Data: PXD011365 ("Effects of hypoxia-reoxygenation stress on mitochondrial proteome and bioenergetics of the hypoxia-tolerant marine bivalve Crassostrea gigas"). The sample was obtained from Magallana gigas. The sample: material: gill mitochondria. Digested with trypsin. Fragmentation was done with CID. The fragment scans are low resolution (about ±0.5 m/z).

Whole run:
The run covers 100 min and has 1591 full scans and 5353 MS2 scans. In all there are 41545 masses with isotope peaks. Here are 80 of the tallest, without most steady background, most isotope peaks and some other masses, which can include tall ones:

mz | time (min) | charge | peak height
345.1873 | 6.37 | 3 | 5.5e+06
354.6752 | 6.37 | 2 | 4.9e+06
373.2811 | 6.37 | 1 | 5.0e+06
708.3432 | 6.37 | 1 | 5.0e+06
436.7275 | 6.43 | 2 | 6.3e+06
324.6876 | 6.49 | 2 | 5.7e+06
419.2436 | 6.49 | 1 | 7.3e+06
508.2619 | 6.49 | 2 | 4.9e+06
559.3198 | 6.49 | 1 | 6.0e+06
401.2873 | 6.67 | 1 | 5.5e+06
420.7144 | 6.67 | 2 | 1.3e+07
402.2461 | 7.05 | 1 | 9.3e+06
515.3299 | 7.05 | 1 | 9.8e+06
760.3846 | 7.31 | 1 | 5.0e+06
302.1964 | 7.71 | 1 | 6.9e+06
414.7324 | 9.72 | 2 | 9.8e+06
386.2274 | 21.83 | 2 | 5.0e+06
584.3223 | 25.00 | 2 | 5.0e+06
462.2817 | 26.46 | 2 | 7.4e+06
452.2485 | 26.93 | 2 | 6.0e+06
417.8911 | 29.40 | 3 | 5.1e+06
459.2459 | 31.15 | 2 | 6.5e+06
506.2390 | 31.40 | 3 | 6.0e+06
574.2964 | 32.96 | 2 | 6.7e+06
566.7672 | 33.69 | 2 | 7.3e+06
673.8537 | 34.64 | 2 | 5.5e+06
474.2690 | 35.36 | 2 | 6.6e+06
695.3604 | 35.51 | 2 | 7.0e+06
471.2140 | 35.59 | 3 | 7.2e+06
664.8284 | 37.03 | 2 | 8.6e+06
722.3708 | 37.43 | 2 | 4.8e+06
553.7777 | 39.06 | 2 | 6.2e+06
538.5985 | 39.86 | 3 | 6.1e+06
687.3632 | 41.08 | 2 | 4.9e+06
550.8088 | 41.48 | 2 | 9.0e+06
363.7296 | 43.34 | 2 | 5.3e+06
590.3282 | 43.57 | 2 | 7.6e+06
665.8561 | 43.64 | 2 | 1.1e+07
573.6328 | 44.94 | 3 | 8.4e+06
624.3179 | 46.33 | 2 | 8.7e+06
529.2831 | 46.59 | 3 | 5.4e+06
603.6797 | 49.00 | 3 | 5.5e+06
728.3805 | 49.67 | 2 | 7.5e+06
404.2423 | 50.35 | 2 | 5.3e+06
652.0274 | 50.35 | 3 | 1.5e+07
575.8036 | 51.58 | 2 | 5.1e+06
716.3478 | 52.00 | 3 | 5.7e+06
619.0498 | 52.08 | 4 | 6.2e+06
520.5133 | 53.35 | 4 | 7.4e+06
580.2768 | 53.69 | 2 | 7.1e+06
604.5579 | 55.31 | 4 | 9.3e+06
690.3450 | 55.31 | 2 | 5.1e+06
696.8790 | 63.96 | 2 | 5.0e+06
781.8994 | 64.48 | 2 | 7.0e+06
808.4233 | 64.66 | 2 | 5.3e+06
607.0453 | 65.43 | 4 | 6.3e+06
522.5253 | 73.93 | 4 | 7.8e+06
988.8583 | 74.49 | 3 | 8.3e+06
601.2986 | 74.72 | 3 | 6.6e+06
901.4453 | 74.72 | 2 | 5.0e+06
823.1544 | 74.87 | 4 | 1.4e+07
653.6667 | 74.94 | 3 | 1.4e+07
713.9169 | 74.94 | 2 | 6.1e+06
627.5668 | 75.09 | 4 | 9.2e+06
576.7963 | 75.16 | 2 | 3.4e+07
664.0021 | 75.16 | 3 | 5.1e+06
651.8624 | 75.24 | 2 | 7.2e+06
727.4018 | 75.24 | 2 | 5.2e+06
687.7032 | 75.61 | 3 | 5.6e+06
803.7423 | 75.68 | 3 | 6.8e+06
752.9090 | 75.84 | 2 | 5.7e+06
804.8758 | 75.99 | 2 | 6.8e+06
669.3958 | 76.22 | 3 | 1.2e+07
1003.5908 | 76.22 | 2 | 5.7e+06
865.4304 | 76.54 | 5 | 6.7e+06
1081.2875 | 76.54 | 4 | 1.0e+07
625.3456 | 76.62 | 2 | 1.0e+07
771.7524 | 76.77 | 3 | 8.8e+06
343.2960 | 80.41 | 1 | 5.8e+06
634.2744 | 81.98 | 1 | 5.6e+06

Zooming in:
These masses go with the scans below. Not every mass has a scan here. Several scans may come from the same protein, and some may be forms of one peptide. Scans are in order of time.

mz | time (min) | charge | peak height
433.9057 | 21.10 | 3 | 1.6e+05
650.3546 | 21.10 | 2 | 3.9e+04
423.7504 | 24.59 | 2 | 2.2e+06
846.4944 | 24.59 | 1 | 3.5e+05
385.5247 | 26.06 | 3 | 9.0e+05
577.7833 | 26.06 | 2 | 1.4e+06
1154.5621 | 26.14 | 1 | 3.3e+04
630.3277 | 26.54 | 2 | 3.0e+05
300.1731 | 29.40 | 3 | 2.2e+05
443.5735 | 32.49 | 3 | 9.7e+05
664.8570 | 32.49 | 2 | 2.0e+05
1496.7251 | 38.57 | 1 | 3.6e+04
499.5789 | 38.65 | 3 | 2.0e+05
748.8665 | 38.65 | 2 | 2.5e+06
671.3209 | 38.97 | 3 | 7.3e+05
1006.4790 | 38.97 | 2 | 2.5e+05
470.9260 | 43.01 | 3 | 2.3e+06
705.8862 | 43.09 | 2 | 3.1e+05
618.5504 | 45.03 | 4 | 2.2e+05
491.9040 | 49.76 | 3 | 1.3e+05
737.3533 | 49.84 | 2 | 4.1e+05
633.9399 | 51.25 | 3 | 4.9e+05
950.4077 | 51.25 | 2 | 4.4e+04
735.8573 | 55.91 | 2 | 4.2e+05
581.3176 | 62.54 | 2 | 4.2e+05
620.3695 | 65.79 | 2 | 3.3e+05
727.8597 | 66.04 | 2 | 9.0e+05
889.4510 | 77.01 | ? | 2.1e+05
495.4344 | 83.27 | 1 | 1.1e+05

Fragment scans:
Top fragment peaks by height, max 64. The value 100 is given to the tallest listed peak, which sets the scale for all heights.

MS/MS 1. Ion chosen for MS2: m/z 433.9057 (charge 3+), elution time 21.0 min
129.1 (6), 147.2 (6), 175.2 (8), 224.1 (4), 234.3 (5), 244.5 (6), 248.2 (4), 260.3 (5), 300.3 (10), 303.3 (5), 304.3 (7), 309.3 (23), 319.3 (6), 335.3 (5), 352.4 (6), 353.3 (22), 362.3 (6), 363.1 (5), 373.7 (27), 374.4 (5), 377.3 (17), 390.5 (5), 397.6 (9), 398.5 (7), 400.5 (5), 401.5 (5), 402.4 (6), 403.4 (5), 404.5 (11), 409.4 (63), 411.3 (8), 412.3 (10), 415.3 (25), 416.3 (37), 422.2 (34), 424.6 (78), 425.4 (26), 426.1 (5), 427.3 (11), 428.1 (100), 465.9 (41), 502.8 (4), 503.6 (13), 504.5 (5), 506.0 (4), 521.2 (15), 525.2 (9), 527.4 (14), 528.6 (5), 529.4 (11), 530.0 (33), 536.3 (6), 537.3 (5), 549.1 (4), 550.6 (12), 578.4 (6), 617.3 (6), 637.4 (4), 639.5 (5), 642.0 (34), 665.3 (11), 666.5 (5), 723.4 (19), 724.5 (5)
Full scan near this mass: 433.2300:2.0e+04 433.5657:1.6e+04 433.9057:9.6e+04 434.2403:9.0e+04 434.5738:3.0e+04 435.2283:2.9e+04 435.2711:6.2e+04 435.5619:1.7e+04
Likeliest peptide: QLQIAEENAKR
Confidence in the match: 0.99
Protein: Staphylococcal nuclease domain-containing protein 1 (CGI_10026535, K1R512, Magallana gigas)
Fragment annotation: {"y1": 175.2, "b2-18": 224.1, "y5-18^2+": 300.3, "y2": 303.3, "y5^2+": 309.3, "y6^2+": 373.7, "y7^2+": 409.4, "parent-18^3+": 428.1, "y8^2+": 465.9, "y9^2+": 530.0, "y5": 617.3, "b6-18": 665.3, "b6-18 iso1": 666.5}

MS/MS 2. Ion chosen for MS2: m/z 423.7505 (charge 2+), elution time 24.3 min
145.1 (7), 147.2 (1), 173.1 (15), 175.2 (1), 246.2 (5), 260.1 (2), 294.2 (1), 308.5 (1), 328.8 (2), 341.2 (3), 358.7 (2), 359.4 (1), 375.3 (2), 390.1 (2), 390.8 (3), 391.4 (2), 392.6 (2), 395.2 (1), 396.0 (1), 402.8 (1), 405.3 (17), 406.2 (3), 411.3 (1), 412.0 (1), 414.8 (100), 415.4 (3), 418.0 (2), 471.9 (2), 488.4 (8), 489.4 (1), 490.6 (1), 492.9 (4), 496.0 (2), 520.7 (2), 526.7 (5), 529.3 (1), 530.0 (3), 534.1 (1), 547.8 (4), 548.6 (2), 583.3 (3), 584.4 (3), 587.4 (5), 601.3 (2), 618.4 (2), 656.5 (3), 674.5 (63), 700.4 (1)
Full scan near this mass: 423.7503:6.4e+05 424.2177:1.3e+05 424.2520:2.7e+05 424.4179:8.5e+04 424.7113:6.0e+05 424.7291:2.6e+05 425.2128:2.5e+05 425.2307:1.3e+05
Likeliest peptide: TASVIEVK
Confidence in the match: 0.99
Protein: Chitin-binding type-4 domain-containing protein (A0A8W8IQ91, Magallana gigas)
Fragment annotation: {"a2": 145.1, "b2": 173.1, "y2": 246.2, "b4-18": 341.2, "y3": 375.3, "parent-18^2+": 414.8, "y4": 488.4, "y4 iso1": 489.4, "b6-18": 583.3, "y5": 587.4, "y6-18": 656.5, "y6": 674.5}

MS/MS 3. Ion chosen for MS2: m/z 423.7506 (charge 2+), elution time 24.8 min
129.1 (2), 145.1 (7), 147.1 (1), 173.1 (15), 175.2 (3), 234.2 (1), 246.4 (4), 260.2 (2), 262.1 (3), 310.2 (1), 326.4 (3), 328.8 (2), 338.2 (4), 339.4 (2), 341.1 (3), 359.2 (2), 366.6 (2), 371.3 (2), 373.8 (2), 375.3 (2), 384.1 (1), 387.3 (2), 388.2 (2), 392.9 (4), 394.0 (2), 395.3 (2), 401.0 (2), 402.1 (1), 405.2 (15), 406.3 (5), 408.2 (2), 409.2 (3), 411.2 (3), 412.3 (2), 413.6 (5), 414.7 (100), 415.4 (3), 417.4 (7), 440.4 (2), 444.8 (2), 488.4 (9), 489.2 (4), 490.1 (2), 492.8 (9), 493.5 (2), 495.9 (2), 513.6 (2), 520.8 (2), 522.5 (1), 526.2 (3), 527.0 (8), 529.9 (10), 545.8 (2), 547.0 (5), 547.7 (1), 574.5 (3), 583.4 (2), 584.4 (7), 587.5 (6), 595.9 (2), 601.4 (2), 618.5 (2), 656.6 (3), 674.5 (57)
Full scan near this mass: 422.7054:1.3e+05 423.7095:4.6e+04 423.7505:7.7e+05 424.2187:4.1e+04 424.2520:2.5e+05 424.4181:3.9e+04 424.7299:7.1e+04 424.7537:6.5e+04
Same precursor as scan 2. Recurring here: that scan's b2, y2, y3, y4, y5 and y6.
Likeliest peptide: TASVIEVK
Confidence in the match: 0.99
Protein: Chitin-binding type-4 domain-containing protein (A0A8W8IQ91, Magallana gigas)
Fragment annotation: {"a2": 145.1, "b2": 173.1, "y2": 246.4, "b3": 260.2, "b4-18": 341.1, "b4": 359.2, "y3": 375.3, "parent-18^2+": 414.7, "y4": 488.4, "y4 iso1": 489.2, "b6-18": 583.4, "y5": 587.5, "y6": 674.5}

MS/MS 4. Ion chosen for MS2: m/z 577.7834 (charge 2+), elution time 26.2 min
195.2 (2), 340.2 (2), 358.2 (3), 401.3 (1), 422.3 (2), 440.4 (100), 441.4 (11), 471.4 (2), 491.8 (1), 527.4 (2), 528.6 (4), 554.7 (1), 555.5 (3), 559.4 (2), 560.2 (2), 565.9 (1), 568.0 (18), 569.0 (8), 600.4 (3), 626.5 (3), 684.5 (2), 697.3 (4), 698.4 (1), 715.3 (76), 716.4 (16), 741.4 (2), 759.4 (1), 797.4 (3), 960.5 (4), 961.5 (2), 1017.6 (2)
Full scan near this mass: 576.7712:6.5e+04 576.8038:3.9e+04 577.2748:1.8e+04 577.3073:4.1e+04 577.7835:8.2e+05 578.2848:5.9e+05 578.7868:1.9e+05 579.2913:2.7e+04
Likeliest peptide: HGYLEDPPAR
Confidence in the match: 0.99
Protein: Chitin-binding type-4 domain-containing protein (A0A8W8IQ91, Magallana gigas)
Fragment annotation: {"b3-18": 340.2, "b3": 358.2, "y4": 440.4, "y4 iso1": 441.4, "b4": 471.4, "y5": 555.5, "b5": 600.4, "y6": 684.5, "b6-18": 697.3, "b6-18 iso1": 698.4, "b6": 715.3, "b6 iso1": 716.4, "y7": 797.4, "y8": 960.5, "y8 iso1": 961.5, "y9": 1017.6}

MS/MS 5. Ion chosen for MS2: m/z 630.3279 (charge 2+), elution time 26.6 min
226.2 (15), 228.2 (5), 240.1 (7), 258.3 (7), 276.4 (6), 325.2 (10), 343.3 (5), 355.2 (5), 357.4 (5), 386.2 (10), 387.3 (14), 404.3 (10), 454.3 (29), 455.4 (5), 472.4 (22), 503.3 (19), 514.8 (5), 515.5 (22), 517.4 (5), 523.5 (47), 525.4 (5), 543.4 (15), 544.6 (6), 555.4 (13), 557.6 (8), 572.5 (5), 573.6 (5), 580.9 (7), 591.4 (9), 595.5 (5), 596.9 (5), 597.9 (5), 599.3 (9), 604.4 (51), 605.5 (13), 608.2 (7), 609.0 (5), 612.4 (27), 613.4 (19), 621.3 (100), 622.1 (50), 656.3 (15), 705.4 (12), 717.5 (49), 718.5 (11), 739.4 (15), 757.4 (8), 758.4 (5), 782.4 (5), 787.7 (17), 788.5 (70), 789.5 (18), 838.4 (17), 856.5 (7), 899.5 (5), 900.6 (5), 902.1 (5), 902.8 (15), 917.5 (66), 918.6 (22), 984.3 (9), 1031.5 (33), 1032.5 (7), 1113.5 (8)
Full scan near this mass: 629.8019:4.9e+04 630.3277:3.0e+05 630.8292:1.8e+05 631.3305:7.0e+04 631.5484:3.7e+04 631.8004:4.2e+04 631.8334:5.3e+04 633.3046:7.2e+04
Likeliest peptide: (ac)-GDKEALTVQEK
Confidence in the match: 0.99
Protein: XK-related protein (CGI_10026220, K1QE53, Magallana gigas)
Fragment annotation: {"y2-18": 258.3, "b3-18": 325.2, "b3": 343.3, "y3-18": 386.2, "y3-17": 387.3, "y3": 404.3, "b4-18": 454.3, "b4-18 iso1": 455.4, "b4": 472.4, "y4": 503.3, "y9^2+": 523.5, "b5-18": 525.4, "b5": 543.4, "b5 iso1": 544.6, "b10^2+": 557.6, "y10^2+": 580.9, "y5": 604.4, "y5 iso1": 605.5, "parent-18^2+": 621.3, "b6": 656.3, "y6": 717.5, "y6 iso1": 718.5, "b7-18": 739.4, "b7": 757.4, "b7 iso1": 758.4, "y7": 788.5, "y7 iso1": 789.5, "b8-18": 838.4, "b8": 856.5, "y8-18": 899.5, "y8": 917.5, "y8 iso1": 918.6, "b10": 1113.5}

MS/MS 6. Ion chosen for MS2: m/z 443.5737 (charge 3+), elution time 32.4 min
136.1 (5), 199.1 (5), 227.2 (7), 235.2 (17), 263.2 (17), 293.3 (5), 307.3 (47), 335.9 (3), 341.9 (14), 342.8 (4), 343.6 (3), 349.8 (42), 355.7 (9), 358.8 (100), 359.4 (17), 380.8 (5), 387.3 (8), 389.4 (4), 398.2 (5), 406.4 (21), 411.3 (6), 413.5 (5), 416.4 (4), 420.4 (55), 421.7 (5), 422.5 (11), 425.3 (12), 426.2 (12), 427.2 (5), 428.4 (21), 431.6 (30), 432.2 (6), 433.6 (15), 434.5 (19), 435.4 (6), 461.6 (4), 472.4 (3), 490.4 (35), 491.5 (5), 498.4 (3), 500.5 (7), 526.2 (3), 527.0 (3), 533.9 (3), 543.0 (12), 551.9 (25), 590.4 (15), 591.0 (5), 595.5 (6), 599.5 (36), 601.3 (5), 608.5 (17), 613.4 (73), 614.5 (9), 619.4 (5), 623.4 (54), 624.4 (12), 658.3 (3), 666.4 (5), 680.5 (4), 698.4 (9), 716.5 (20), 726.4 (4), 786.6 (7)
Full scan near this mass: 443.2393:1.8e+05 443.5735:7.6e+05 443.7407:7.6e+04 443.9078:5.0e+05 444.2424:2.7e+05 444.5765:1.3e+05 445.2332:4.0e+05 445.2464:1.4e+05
Likeliest peptide: LLRDDPETKEI
Confidence in the match: 0.99
Protein: Integrin alpha second immunoglobulin-like domain-containing protein (A0A8W8M8W7, Magallana gigas)
Fragment annotation: {"b2": 227.2, "b5^2+": 307.3, "b6^2+": 355.7, "y6^2+": 358.8, "y3": 389.4, "y7^2+": 416.4, "b7^2+": 420.4, "y4-18": 472.4, "y4": 490.4, "y4 iso1": 491.5, "b4": 498.4, "y9-18^2+": 543.0, "y9^2+": 551.9, "b10-18^2+": 590.4, "b10^2+": 599.5, "y10^2+": 608.5, "b5": 613.4, "b5 iso1": 614.5, "y5": 619.4, "y6": 716.5}

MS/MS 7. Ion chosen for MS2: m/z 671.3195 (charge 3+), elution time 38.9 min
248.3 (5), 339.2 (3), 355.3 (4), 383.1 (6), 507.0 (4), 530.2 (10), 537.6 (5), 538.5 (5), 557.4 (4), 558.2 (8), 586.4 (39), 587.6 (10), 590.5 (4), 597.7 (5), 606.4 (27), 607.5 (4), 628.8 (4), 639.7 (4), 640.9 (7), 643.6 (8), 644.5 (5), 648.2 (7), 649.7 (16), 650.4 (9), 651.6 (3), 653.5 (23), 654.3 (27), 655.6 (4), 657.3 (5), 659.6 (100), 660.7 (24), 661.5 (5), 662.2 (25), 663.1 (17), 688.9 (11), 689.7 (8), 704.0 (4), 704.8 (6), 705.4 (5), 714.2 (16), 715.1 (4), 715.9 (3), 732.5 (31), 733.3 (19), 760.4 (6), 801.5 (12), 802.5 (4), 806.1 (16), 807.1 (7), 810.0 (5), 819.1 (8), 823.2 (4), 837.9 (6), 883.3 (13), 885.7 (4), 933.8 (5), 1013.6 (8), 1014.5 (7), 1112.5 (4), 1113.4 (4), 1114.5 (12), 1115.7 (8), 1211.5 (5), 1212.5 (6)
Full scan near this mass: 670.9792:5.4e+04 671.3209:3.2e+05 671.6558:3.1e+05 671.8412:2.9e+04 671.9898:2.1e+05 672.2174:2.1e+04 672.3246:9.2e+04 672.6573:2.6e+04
Likeliest peptide: QFTSTEESSDVSQPLQTK
Confidence in the match: 0.90
Protein: Hepatocyte growth factor receptor (A0A8W8LLR9, Magallana gigas)
Fragment annotation: {"y5": 586.4, "y5 iso1": 587.6, "b11^2+": 606.4, "b12^2+": 649.7, "y12^2+": 659.6, "b13^2+ or y6": 714.2, "y7": 801.5, "y7 iso1": 802.5, "b16^2+": 883.3, "b10": 1112.5, "b11": 1211.5}

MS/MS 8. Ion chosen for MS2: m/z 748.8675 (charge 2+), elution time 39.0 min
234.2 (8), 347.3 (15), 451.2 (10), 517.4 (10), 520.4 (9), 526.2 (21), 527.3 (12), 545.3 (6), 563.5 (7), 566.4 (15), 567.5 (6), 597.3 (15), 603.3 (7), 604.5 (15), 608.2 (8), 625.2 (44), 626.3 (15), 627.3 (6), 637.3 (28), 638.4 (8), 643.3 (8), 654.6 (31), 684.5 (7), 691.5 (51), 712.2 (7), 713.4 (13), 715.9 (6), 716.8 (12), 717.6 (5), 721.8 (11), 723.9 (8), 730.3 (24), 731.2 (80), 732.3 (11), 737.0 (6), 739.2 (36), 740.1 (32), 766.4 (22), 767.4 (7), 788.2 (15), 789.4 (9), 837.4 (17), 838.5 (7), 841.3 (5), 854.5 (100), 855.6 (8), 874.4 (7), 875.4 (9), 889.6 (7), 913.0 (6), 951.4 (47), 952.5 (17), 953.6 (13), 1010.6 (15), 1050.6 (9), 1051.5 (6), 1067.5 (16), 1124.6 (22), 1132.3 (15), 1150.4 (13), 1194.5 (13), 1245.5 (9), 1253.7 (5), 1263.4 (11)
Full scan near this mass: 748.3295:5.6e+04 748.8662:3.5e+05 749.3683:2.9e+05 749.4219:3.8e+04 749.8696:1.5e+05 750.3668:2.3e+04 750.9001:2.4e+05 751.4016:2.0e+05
Likeliest peptide: ENEGGGVYSSGIISK
Confidence in the match: 0.99
Protein: Chitin-binding type-4 domain-containing protein (A0A8W8IQ91, Magallana gigas)
Fragment annotation: {"y2": 234.2, "y3": 347.3, "y5": 517.4, "b6-18": 526.2, "y6": 604.5, "b7": 643.3, "y14^2+": 684.5, "y7": 691.5, "y8": 854.5, "y8 iso1": 855.6, "b9-18": 875.4, "y9": 953.6, "y10": 1010.6, "y11-17": 1050.6, "y11-17 iso1": 1051.5, "y11": 1067.5, "y12": 1124.6, "b12": 1150.4, "y13": 1253.7}

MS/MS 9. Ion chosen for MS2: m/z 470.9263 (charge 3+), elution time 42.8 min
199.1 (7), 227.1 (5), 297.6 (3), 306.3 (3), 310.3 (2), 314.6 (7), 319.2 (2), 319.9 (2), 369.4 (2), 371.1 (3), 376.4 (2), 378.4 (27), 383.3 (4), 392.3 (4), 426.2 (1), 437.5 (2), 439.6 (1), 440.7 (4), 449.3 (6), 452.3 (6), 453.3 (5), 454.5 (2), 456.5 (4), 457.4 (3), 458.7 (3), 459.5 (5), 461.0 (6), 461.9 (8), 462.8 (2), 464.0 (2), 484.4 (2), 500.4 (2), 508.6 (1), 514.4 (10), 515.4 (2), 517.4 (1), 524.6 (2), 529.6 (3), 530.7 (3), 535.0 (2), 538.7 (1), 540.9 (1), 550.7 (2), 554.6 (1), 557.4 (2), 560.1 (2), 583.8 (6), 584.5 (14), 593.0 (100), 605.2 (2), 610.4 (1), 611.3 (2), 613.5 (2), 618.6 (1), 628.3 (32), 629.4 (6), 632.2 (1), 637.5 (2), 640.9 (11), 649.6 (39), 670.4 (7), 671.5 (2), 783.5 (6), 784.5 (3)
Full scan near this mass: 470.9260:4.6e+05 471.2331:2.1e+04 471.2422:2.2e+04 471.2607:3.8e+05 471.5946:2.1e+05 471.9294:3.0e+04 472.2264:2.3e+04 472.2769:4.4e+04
Likeliest peptide: ILKEEGINGFYK
Confidence in the match: 0.99
Protein: Phosphate carrier protein, mitochondrial (CGI_10012871, K1QYT5, Magallana gigas)
Fragment annotation: {"a2": 199.1, "b2": 227.1, "y5^2+": 314.6, "b7^2+": 392.3, "b8^2+": 449.3, "y4": 514.4, "y4 iso1": 515.4, "y10-17^2+": 584.5, "y10^2+": 593.0, "b5": 613.5, "y5": 628.3, "y5 iso1": 629.4, "y11^2+": 649.6, "b6": 670.4, "b6 iso1": 671.5, "b7": 783.5, "b7 iso1": 784.5}

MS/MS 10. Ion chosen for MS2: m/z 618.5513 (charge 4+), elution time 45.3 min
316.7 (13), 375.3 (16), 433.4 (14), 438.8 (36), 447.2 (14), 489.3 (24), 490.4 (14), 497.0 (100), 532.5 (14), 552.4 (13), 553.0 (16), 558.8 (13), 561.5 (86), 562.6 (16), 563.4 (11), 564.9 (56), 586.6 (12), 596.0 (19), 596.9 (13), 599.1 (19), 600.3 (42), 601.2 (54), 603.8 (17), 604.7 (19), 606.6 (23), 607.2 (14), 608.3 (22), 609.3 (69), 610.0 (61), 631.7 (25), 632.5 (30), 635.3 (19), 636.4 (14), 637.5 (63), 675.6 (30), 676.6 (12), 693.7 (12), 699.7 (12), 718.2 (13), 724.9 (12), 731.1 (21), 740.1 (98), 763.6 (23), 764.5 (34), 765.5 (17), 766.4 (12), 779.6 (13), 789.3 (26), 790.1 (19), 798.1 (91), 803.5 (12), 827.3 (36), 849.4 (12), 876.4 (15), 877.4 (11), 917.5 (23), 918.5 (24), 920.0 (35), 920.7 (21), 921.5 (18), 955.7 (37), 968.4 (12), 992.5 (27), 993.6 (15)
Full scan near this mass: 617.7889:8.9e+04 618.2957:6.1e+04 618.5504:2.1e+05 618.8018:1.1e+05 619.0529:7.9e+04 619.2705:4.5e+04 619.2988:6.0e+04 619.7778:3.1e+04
Likeliest peptide: RPNPAQDNVETKDEPFAWEAR with an M+1 precursor
Confidence in the match: 0.98
Protein: Staphylococcal nuclease domain-containing protein 1 (CGI_10026535, K1R512, Magallana gigas)
Fragment annotation: {"y3": 375.3, "b9^2+": 497.0, "y4 or b10^2+": 561.5, "y14^3+ or b15^3+": 564.9, "y5": 632.5, "b17^3+": 637.5, "y11^2+": 675.6, "y12^2+ or y19^3+": 740.1, "y6 or b7": 779.6, "b14^2+": 798.1, "b16^2+": 920.0, "b17^2+": 955.7, "y16^2+": 968.4, "b9": 992.5, "b9 iso1": 993.6}

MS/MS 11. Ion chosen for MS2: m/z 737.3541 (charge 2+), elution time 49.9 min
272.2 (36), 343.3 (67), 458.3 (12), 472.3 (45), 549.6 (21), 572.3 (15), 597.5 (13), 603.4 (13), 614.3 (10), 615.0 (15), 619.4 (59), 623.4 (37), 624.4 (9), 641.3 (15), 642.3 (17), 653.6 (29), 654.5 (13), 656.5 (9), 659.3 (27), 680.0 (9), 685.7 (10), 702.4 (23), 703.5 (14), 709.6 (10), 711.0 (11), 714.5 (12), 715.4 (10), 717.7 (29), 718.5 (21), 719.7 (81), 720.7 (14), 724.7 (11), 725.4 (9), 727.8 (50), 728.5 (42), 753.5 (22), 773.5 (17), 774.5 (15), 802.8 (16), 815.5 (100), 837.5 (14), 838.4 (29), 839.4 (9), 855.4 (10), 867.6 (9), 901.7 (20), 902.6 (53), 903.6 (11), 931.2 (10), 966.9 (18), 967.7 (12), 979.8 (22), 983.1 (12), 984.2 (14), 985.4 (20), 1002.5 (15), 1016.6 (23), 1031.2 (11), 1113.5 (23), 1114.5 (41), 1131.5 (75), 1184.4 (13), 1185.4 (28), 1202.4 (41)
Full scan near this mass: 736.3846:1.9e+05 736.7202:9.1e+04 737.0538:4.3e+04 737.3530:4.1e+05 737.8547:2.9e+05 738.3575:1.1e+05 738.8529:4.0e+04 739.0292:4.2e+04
Likeliest peptide: DLNDNSPVFEAPR
Confidence in the match: 0.99
Protein: Cadherin domain-containing protein (A0A8W8I323, Magallana gigas)
Fragment annotation: {"y2": 272.2, "y3": 343.3, "b4": 458.3, "y4": 472.3, "b5": 572.3, "y5": 619.4, "y11^2+": 623.4, "b6-18": 641.3, "b6-17": 642.3, "b6": 659.3, "y12^2+": 680.0, "y6": 718.5, "parent-18^2+": 728.5, "y7": 815.5, "b8-17": 838.4, "b8-17 iso1": 839.4, "b8": 855.4, "y8": 902.6, "y8 iso1": 903.6, "b9-17": 985.4, "b9": 1002.5, "y9": 1016.6, "y10": 1131.5}

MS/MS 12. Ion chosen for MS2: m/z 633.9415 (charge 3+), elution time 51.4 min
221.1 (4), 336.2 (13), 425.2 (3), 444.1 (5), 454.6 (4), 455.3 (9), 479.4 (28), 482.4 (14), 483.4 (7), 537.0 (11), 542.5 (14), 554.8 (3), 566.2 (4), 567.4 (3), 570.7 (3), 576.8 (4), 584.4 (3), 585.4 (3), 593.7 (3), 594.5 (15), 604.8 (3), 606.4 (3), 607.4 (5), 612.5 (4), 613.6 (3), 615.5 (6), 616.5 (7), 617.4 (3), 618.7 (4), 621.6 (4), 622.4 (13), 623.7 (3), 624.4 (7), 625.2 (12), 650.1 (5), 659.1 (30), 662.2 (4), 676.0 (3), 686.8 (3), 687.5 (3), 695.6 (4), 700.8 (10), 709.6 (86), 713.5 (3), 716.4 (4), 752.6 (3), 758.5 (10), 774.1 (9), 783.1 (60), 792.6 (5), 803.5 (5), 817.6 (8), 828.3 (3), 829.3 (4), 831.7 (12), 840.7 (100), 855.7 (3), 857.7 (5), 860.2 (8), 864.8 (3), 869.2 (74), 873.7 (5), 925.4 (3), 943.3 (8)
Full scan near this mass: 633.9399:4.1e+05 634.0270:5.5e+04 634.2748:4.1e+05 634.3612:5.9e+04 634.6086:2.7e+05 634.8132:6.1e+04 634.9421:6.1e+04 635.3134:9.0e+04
Likeliest peptide: YGDFTEDDAKEFGYSR
Confidence in the match: 0.99
Protein: Staphylococcal nuclease domain-containing protein 1 (CGI_10026535, K1R512, Magallana gigas)
Fragment annotation: {"b2": 221.1, "b3": 336.2, "y3": 425.2, "a4": 455.3, "y8^2+": 479.4, "y4": 482.4, "y9^2+": 537.0, "b5": 584.4, "y10^2+": 594.5, "y11^2+": 659.1, "y12^2+": 709.6, "b6": 713.5, "y6": 758.5, "y13-18^2+": 774.1, "y13^2+": 783.1, "b7": 828.3, "y14-18^2+": 831.7, "y14^2+": 840.7, "y15^2+": 869.2, "b8": 943.3}

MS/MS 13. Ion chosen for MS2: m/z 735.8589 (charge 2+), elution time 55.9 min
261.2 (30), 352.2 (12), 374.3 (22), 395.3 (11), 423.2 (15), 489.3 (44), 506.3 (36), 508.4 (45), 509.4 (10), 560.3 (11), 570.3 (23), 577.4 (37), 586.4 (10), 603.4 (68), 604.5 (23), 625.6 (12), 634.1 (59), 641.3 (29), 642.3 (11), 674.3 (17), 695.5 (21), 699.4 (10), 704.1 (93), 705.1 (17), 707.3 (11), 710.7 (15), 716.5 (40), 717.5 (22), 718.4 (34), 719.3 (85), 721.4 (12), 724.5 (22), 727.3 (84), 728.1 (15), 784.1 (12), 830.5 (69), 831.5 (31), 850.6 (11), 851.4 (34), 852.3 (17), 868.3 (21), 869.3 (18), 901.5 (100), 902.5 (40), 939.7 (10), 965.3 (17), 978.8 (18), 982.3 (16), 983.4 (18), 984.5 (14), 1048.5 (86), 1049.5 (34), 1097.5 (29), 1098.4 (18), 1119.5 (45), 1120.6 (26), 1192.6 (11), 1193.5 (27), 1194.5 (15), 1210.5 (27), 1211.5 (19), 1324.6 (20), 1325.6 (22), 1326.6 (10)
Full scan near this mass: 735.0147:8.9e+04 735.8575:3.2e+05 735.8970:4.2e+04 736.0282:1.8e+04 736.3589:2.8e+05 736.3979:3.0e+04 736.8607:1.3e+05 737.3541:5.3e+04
Likeliest peptide: FGFAM(ox)ANLNDINK
Confidence in the match: 0.99
Protein: Integrin alpha second immunoglobulin-like domain-containing protein (A0A8W8M8W7, Magallana gigas)
Fragment annotation: {"y2": 261.2, "b3": 352.2, "y3": 374.3, "a4": 395.3, "b4": 423.2, "y4": 489.3, "y10^2+": 560.3, "b5": 570.3, "y5-17": 586.4, "y5": 603.4, "y5 iso1": 604.5, "y11^2+": 634.1, "b6": 641.3, "b6 iso1": 642.3, "y6": 716.5, "y6 iso1": 717.5, "parent-18^2+": 727.3, "y7": 830.5, "y7 iso1": 831.5, "b8-17": 851.4, "b8-17 iso1": 852.3, "b8": 868.3, "y8": 901.5, "y8 iso1": 902.5, "b9": 982.3, "y9": 1048.5, "y9 iso1": 1049.5, "b10": 1097.5, "b10 iso1": 1098.4, "y10": 1119.5, "y10 iso1": 1120.6, "b11-18": 1192.6, "b11-17": 1193.5, "b11-17 iso1": 1194.5, "b11": 1210.5, "b11 iso1": 1211.5, "b12": 1324.6}

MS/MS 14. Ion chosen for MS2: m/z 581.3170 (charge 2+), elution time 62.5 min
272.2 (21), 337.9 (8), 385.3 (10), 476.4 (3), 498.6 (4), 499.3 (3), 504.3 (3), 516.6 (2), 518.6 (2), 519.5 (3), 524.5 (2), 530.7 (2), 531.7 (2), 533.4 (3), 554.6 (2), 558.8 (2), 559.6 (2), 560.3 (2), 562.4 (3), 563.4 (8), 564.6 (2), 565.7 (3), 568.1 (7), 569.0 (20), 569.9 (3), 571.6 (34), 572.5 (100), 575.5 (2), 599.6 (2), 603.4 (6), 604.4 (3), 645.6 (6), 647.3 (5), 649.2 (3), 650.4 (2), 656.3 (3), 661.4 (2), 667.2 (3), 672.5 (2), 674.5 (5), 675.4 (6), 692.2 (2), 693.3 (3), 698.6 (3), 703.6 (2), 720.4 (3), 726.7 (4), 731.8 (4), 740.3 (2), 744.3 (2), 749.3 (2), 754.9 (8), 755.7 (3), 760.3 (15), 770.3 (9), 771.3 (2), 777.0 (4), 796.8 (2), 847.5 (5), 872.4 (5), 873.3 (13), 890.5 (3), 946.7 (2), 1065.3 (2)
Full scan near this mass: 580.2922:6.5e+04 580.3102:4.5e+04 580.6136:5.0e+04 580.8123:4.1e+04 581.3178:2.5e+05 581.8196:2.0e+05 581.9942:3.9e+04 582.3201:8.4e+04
Likeliest peptide: QSVSDFLIPR
Confidence in the match: 0.99
Protein: Hepatocyte growth factor receptor (A0A8W8LLR9, Magallana gigas)
Fragment annotation: {"y2": 272.2, "y3 or b4-17": 385.3, "y4": 498.6, "parent-18^2+": 572.5, "y5": 645.6, "b6-17": 647.3, "y6 or b7-17": 760.3, "y7": 847.5, "b8-18": 872.4, "b8-17": 873.3, "b8": 890.5}

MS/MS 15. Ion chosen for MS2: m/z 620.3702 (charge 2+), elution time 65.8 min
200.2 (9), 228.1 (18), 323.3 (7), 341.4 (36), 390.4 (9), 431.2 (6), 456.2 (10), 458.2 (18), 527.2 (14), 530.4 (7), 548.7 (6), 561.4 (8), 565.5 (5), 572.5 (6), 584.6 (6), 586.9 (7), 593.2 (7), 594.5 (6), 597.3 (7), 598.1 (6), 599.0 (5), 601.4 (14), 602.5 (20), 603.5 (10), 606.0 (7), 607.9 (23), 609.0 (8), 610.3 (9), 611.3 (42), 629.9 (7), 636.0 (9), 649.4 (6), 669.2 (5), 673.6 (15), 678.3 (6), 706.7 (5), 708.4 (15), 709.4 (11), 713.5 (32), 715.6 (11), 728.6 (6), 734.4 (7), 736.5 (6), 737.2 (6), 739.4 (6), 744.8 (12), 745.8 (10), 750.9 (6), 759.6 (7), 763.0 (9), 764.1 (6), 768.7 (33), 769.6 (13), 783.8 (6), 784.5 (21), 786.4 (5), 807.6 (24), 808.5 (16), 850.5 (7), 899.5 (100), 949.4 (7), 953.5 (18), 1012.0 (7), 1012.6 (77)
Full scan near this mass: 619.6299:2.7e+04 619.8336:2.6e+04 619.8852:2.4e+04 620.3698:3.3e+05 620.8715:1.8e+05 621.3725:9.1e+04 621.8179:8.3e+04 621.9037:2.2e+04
Likeliest peptide: NLLDAPLIVGSK
Confidence in the match: 0.99
Protein: Dolichyl-diphosphooligosaccharide--protein glycosyltransferase 48 kDa subunit (A0A8W8K5P7, Magallana gigas)
Fragment annotation: {"a2": 200.2, "b2": 228.1, "b3-18": 323.3, "b3": 341.4, "b4": 456.2, "b5": 527.2, "parent-18^2+": 611.3, "y7": 713.5, "y8": 784.5, "b8": 850.5, "y9": 899.5, "b9": 949.4, "y10": 1012.6}

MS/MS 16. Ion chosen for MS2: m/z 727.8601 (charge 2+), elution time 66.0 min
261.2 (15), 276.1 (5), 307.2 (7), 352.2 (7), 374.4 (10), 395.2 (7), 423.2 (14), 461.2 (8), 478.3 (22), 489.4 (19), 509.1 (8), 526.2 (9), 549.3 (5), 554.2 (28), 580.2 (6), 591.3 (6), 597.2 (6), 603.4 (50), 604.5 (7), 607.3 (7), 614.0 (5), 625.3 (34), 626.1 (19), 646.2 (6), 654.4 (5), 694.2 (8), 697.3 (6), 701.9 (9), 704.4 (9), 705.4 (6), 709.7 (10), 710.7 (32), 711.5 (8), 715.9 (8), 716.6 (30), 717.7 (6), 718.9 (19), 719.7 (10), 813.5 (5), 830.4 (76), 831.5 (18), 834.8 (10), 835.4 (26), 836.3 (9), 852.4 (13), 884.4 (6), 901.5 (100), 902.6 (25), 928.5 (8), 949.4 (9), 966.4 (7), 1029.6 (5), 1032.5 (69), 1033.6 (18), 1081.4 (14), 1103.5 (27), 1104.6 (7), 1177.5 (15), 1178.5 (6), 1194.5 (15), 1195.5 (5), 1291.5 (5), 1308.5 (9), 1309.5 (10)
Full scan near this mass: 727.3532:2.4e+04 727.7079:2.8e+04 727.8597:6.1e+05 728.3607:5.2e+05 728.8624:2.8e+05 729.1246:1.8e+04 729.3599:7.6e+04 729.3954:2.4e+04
Relative to scan 13, the neutral mass is about 16.00 Da lighter. Shared peaks include that scan's b4, y2, y3, y4, y5, y6, y7 and y8. Shifted by that mass: scan 13's b5 to 554.2, b6 to 625.3, b8 to 852.4, b9 to 966.4, b10 to 1081.4.
Likeliest peptide: FGFAMANLNDINK
Confidence in the match: 0.99
Protein: Integrin alpha second immunoglobulin-like domain-containing protein (A0A8W8M8W7, Magallana gigas)
Fragment annotation: {"y2": 261.2, "b3": 352.2, "y3": 374.4, "a4": 395.2, "b4": 423.2, "y4": 489.4, "a5": 526.2, "b5": 554.2, "a6": 597.2, "y5": 603.4, "y5 iso1": 604.5, "b6-18": 607.3, "b6": 625.3, "y12^2+": 654.4, "y6": 716.6, "y6 iso1": 717.7, "parent-18^2+": 718.9, "y7-17": 813.5, "y7": 830.4, "y7 iso1": 831.5, "b8-17": 835.4, "b8-17 iso1": 836.3, "b8": 852.4, "y8-17": 884.4, "y8": 901.5, "y8 iso1": 902.6, "b9-17": 949.4, "b9": 966.4, "y9": 1032.5, "y9 iso1": 1033.6, "b10": 1081.4, "y10": 1103.5, "y10 iso1": 1104.6, "b11-17": 1177.5, "b11-17 iso1": 1178.5, "b11": 1194.5, "b11 iso1": 1195.5, "b12-17": 1291.5, "b12": 1308.5}

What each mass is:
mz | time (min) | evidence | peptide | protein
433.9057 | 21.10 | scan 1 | QLQIAEENAKR | Staphylococcal nuclease domain-containing protein 1 (K1R512)
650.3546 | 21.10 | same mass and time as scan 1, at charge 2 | QLQIAEENAKR | Staphylococcal nuclease domain-containing protein 1 (K1R512)
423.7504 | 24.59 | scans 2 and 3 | TASVIEVK | Chitin-binding type-4 domain-containing protein (A0A8W8IQ91)
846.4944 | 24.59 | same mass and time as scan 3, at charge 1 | TASVIEVK | Chitin-binding type-4 domain-containing protein (A0A8W8IQ91)
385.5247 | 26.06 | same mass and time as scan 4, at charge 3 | HGYLEDPPAR | Chitin-binding type-4 domain-containing protein (A0A8W8IQ91)
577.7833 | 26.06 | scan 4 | HGYLEDPPAR | Chitin-binding type-4 domain-containing protein (A0A8W8IQ91)
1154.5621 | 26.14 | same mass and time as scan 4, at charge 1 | HGYLEDPPAR | Chitin-binding type-4 domain-containing protein (A0A8W8IQ91)
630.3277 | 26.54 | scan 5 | (ac)-GDKEALTVQEK | XK-related protein (K1QE53)
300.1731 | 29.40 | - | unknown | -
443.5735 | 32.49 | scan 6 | LLRDDPETKEI | Integrin alpha second immunoglobulin-like domain-containing protein (A0A8W8M8W7)
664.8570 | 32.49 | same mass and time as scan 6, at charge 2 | LLRDDPETKEI | Integrin alpha second immunoglobulin-like domain-containing protein (A0A8W8M8W7)
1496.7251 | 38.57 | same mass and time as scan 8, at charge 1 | ENEGGGVYSSGIISK | Chitin-binding type-4 domain-containing protein (A0A8W8IQ91)
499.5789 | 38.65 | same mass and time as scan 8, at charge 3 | ENEGGGVYSSGIISK | Chitin-binding type-4 domain-containing protein (A0A8W8IQ91)
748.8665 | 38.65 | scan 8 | ENEGGGVYSSGIISK | Chitin-binding type-4 domain-containing protein (A0A8W8IQ91)
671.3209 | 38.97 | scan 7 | QFTSTEESSDVSQPLQTK | Hepatocyte growth factor receptor (A0A8W8LLR9)
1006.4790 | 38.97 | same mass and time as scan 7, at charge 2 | QFTSTEESSDVSQPLQTK | Hepatocyte growth factor receptor (A0A8W8LLR9)
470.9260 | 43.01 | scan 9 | ILKEEGINGFYK | Phosphate carrier protein, mitochondrial (K1QYT5)
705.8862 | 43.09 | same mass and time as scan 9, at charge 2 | ILKEEGINGFYK | Phosphate carrier protein, mitochondrial (K1QYT5)
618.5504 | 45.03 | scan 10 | RPNPAQDNVETKDEPFAWEAR with an M+1 precursor | Staphylococcal nuclease domain-containing protein 1 (K1R512)
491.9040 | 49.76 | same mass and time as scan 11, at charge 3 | DLNDNSPVFEAPR | Cadherin domain-containing protein (A0A8W8I323)
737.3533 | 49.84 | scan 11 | DLNDNSPVFEAPR | Cadherin domain-containing protein (A0A8W8I323)
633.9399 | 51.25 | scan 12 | YGDFTEDDAKEFGYSR | Staphylococcal nuclease domain-containing protein 1 (K1R512)
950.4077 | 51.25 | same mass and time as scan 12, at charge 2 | YGDFTEDDAKEFGYSR | Staphylococcal nuclease domain-containing protein 1 (K1R512)
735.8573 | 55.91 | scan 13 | FGFAM(ox)ANLNDINK | Integrin alpha second immunoglobulin-like domain-containing protein (A0A8W8M8W7)
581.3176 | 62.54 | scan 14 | QSVSDFLIPR | Hepatocyte growth factor receptor (A0A8W8LLR9)
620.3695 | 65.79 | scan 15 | NLLDAPLIVGSK | Dolichyl-diphosphooligosaccharide--protein glycosyltransferase 48 kDa subunit (A0A8W8K5P7)
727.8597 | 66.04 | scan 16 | FGFAMANLNDINK | Integrin alpha second immunoglobulin-like domain-containing protein (A0A8W8M8W7)
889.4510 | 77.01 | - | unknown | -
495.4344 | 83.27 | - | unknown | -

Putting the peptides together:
- Scans 1, 10 and 12: 3 peptides of Staphylococcal nuclease domain-containing protein 1 (CGI_10026535, K1R512, Magallana gigas). These scans cover residues 232-252, 813-823 and 1063-1078 of its 1078 residues.
- Scans 2, 3, 4 and 8: 3 peptides of Chitin-binding type-4 domain-containing protein (A0A8W8IQ91, Magallana gigas). These scans cover residues 20-29, 78-92 and 97-104 of its 423 residues.
- Scans 6, 13 and 16: 2 peptides of Integrin alpha second immunoglobulin-like domain-containing protein (A0A8W8M8W7, Magallana gigas). These scans cover residues 361-373 and 1111-1121 of its 1121 residues.
- Scans 7 and 14: 2 peptides of Hepatocyte growth factor receptor (A0A8W8LLR9, Magallana gigas). These scans cover residues 1259-1268 and 1539-1556 of its 1570 residues.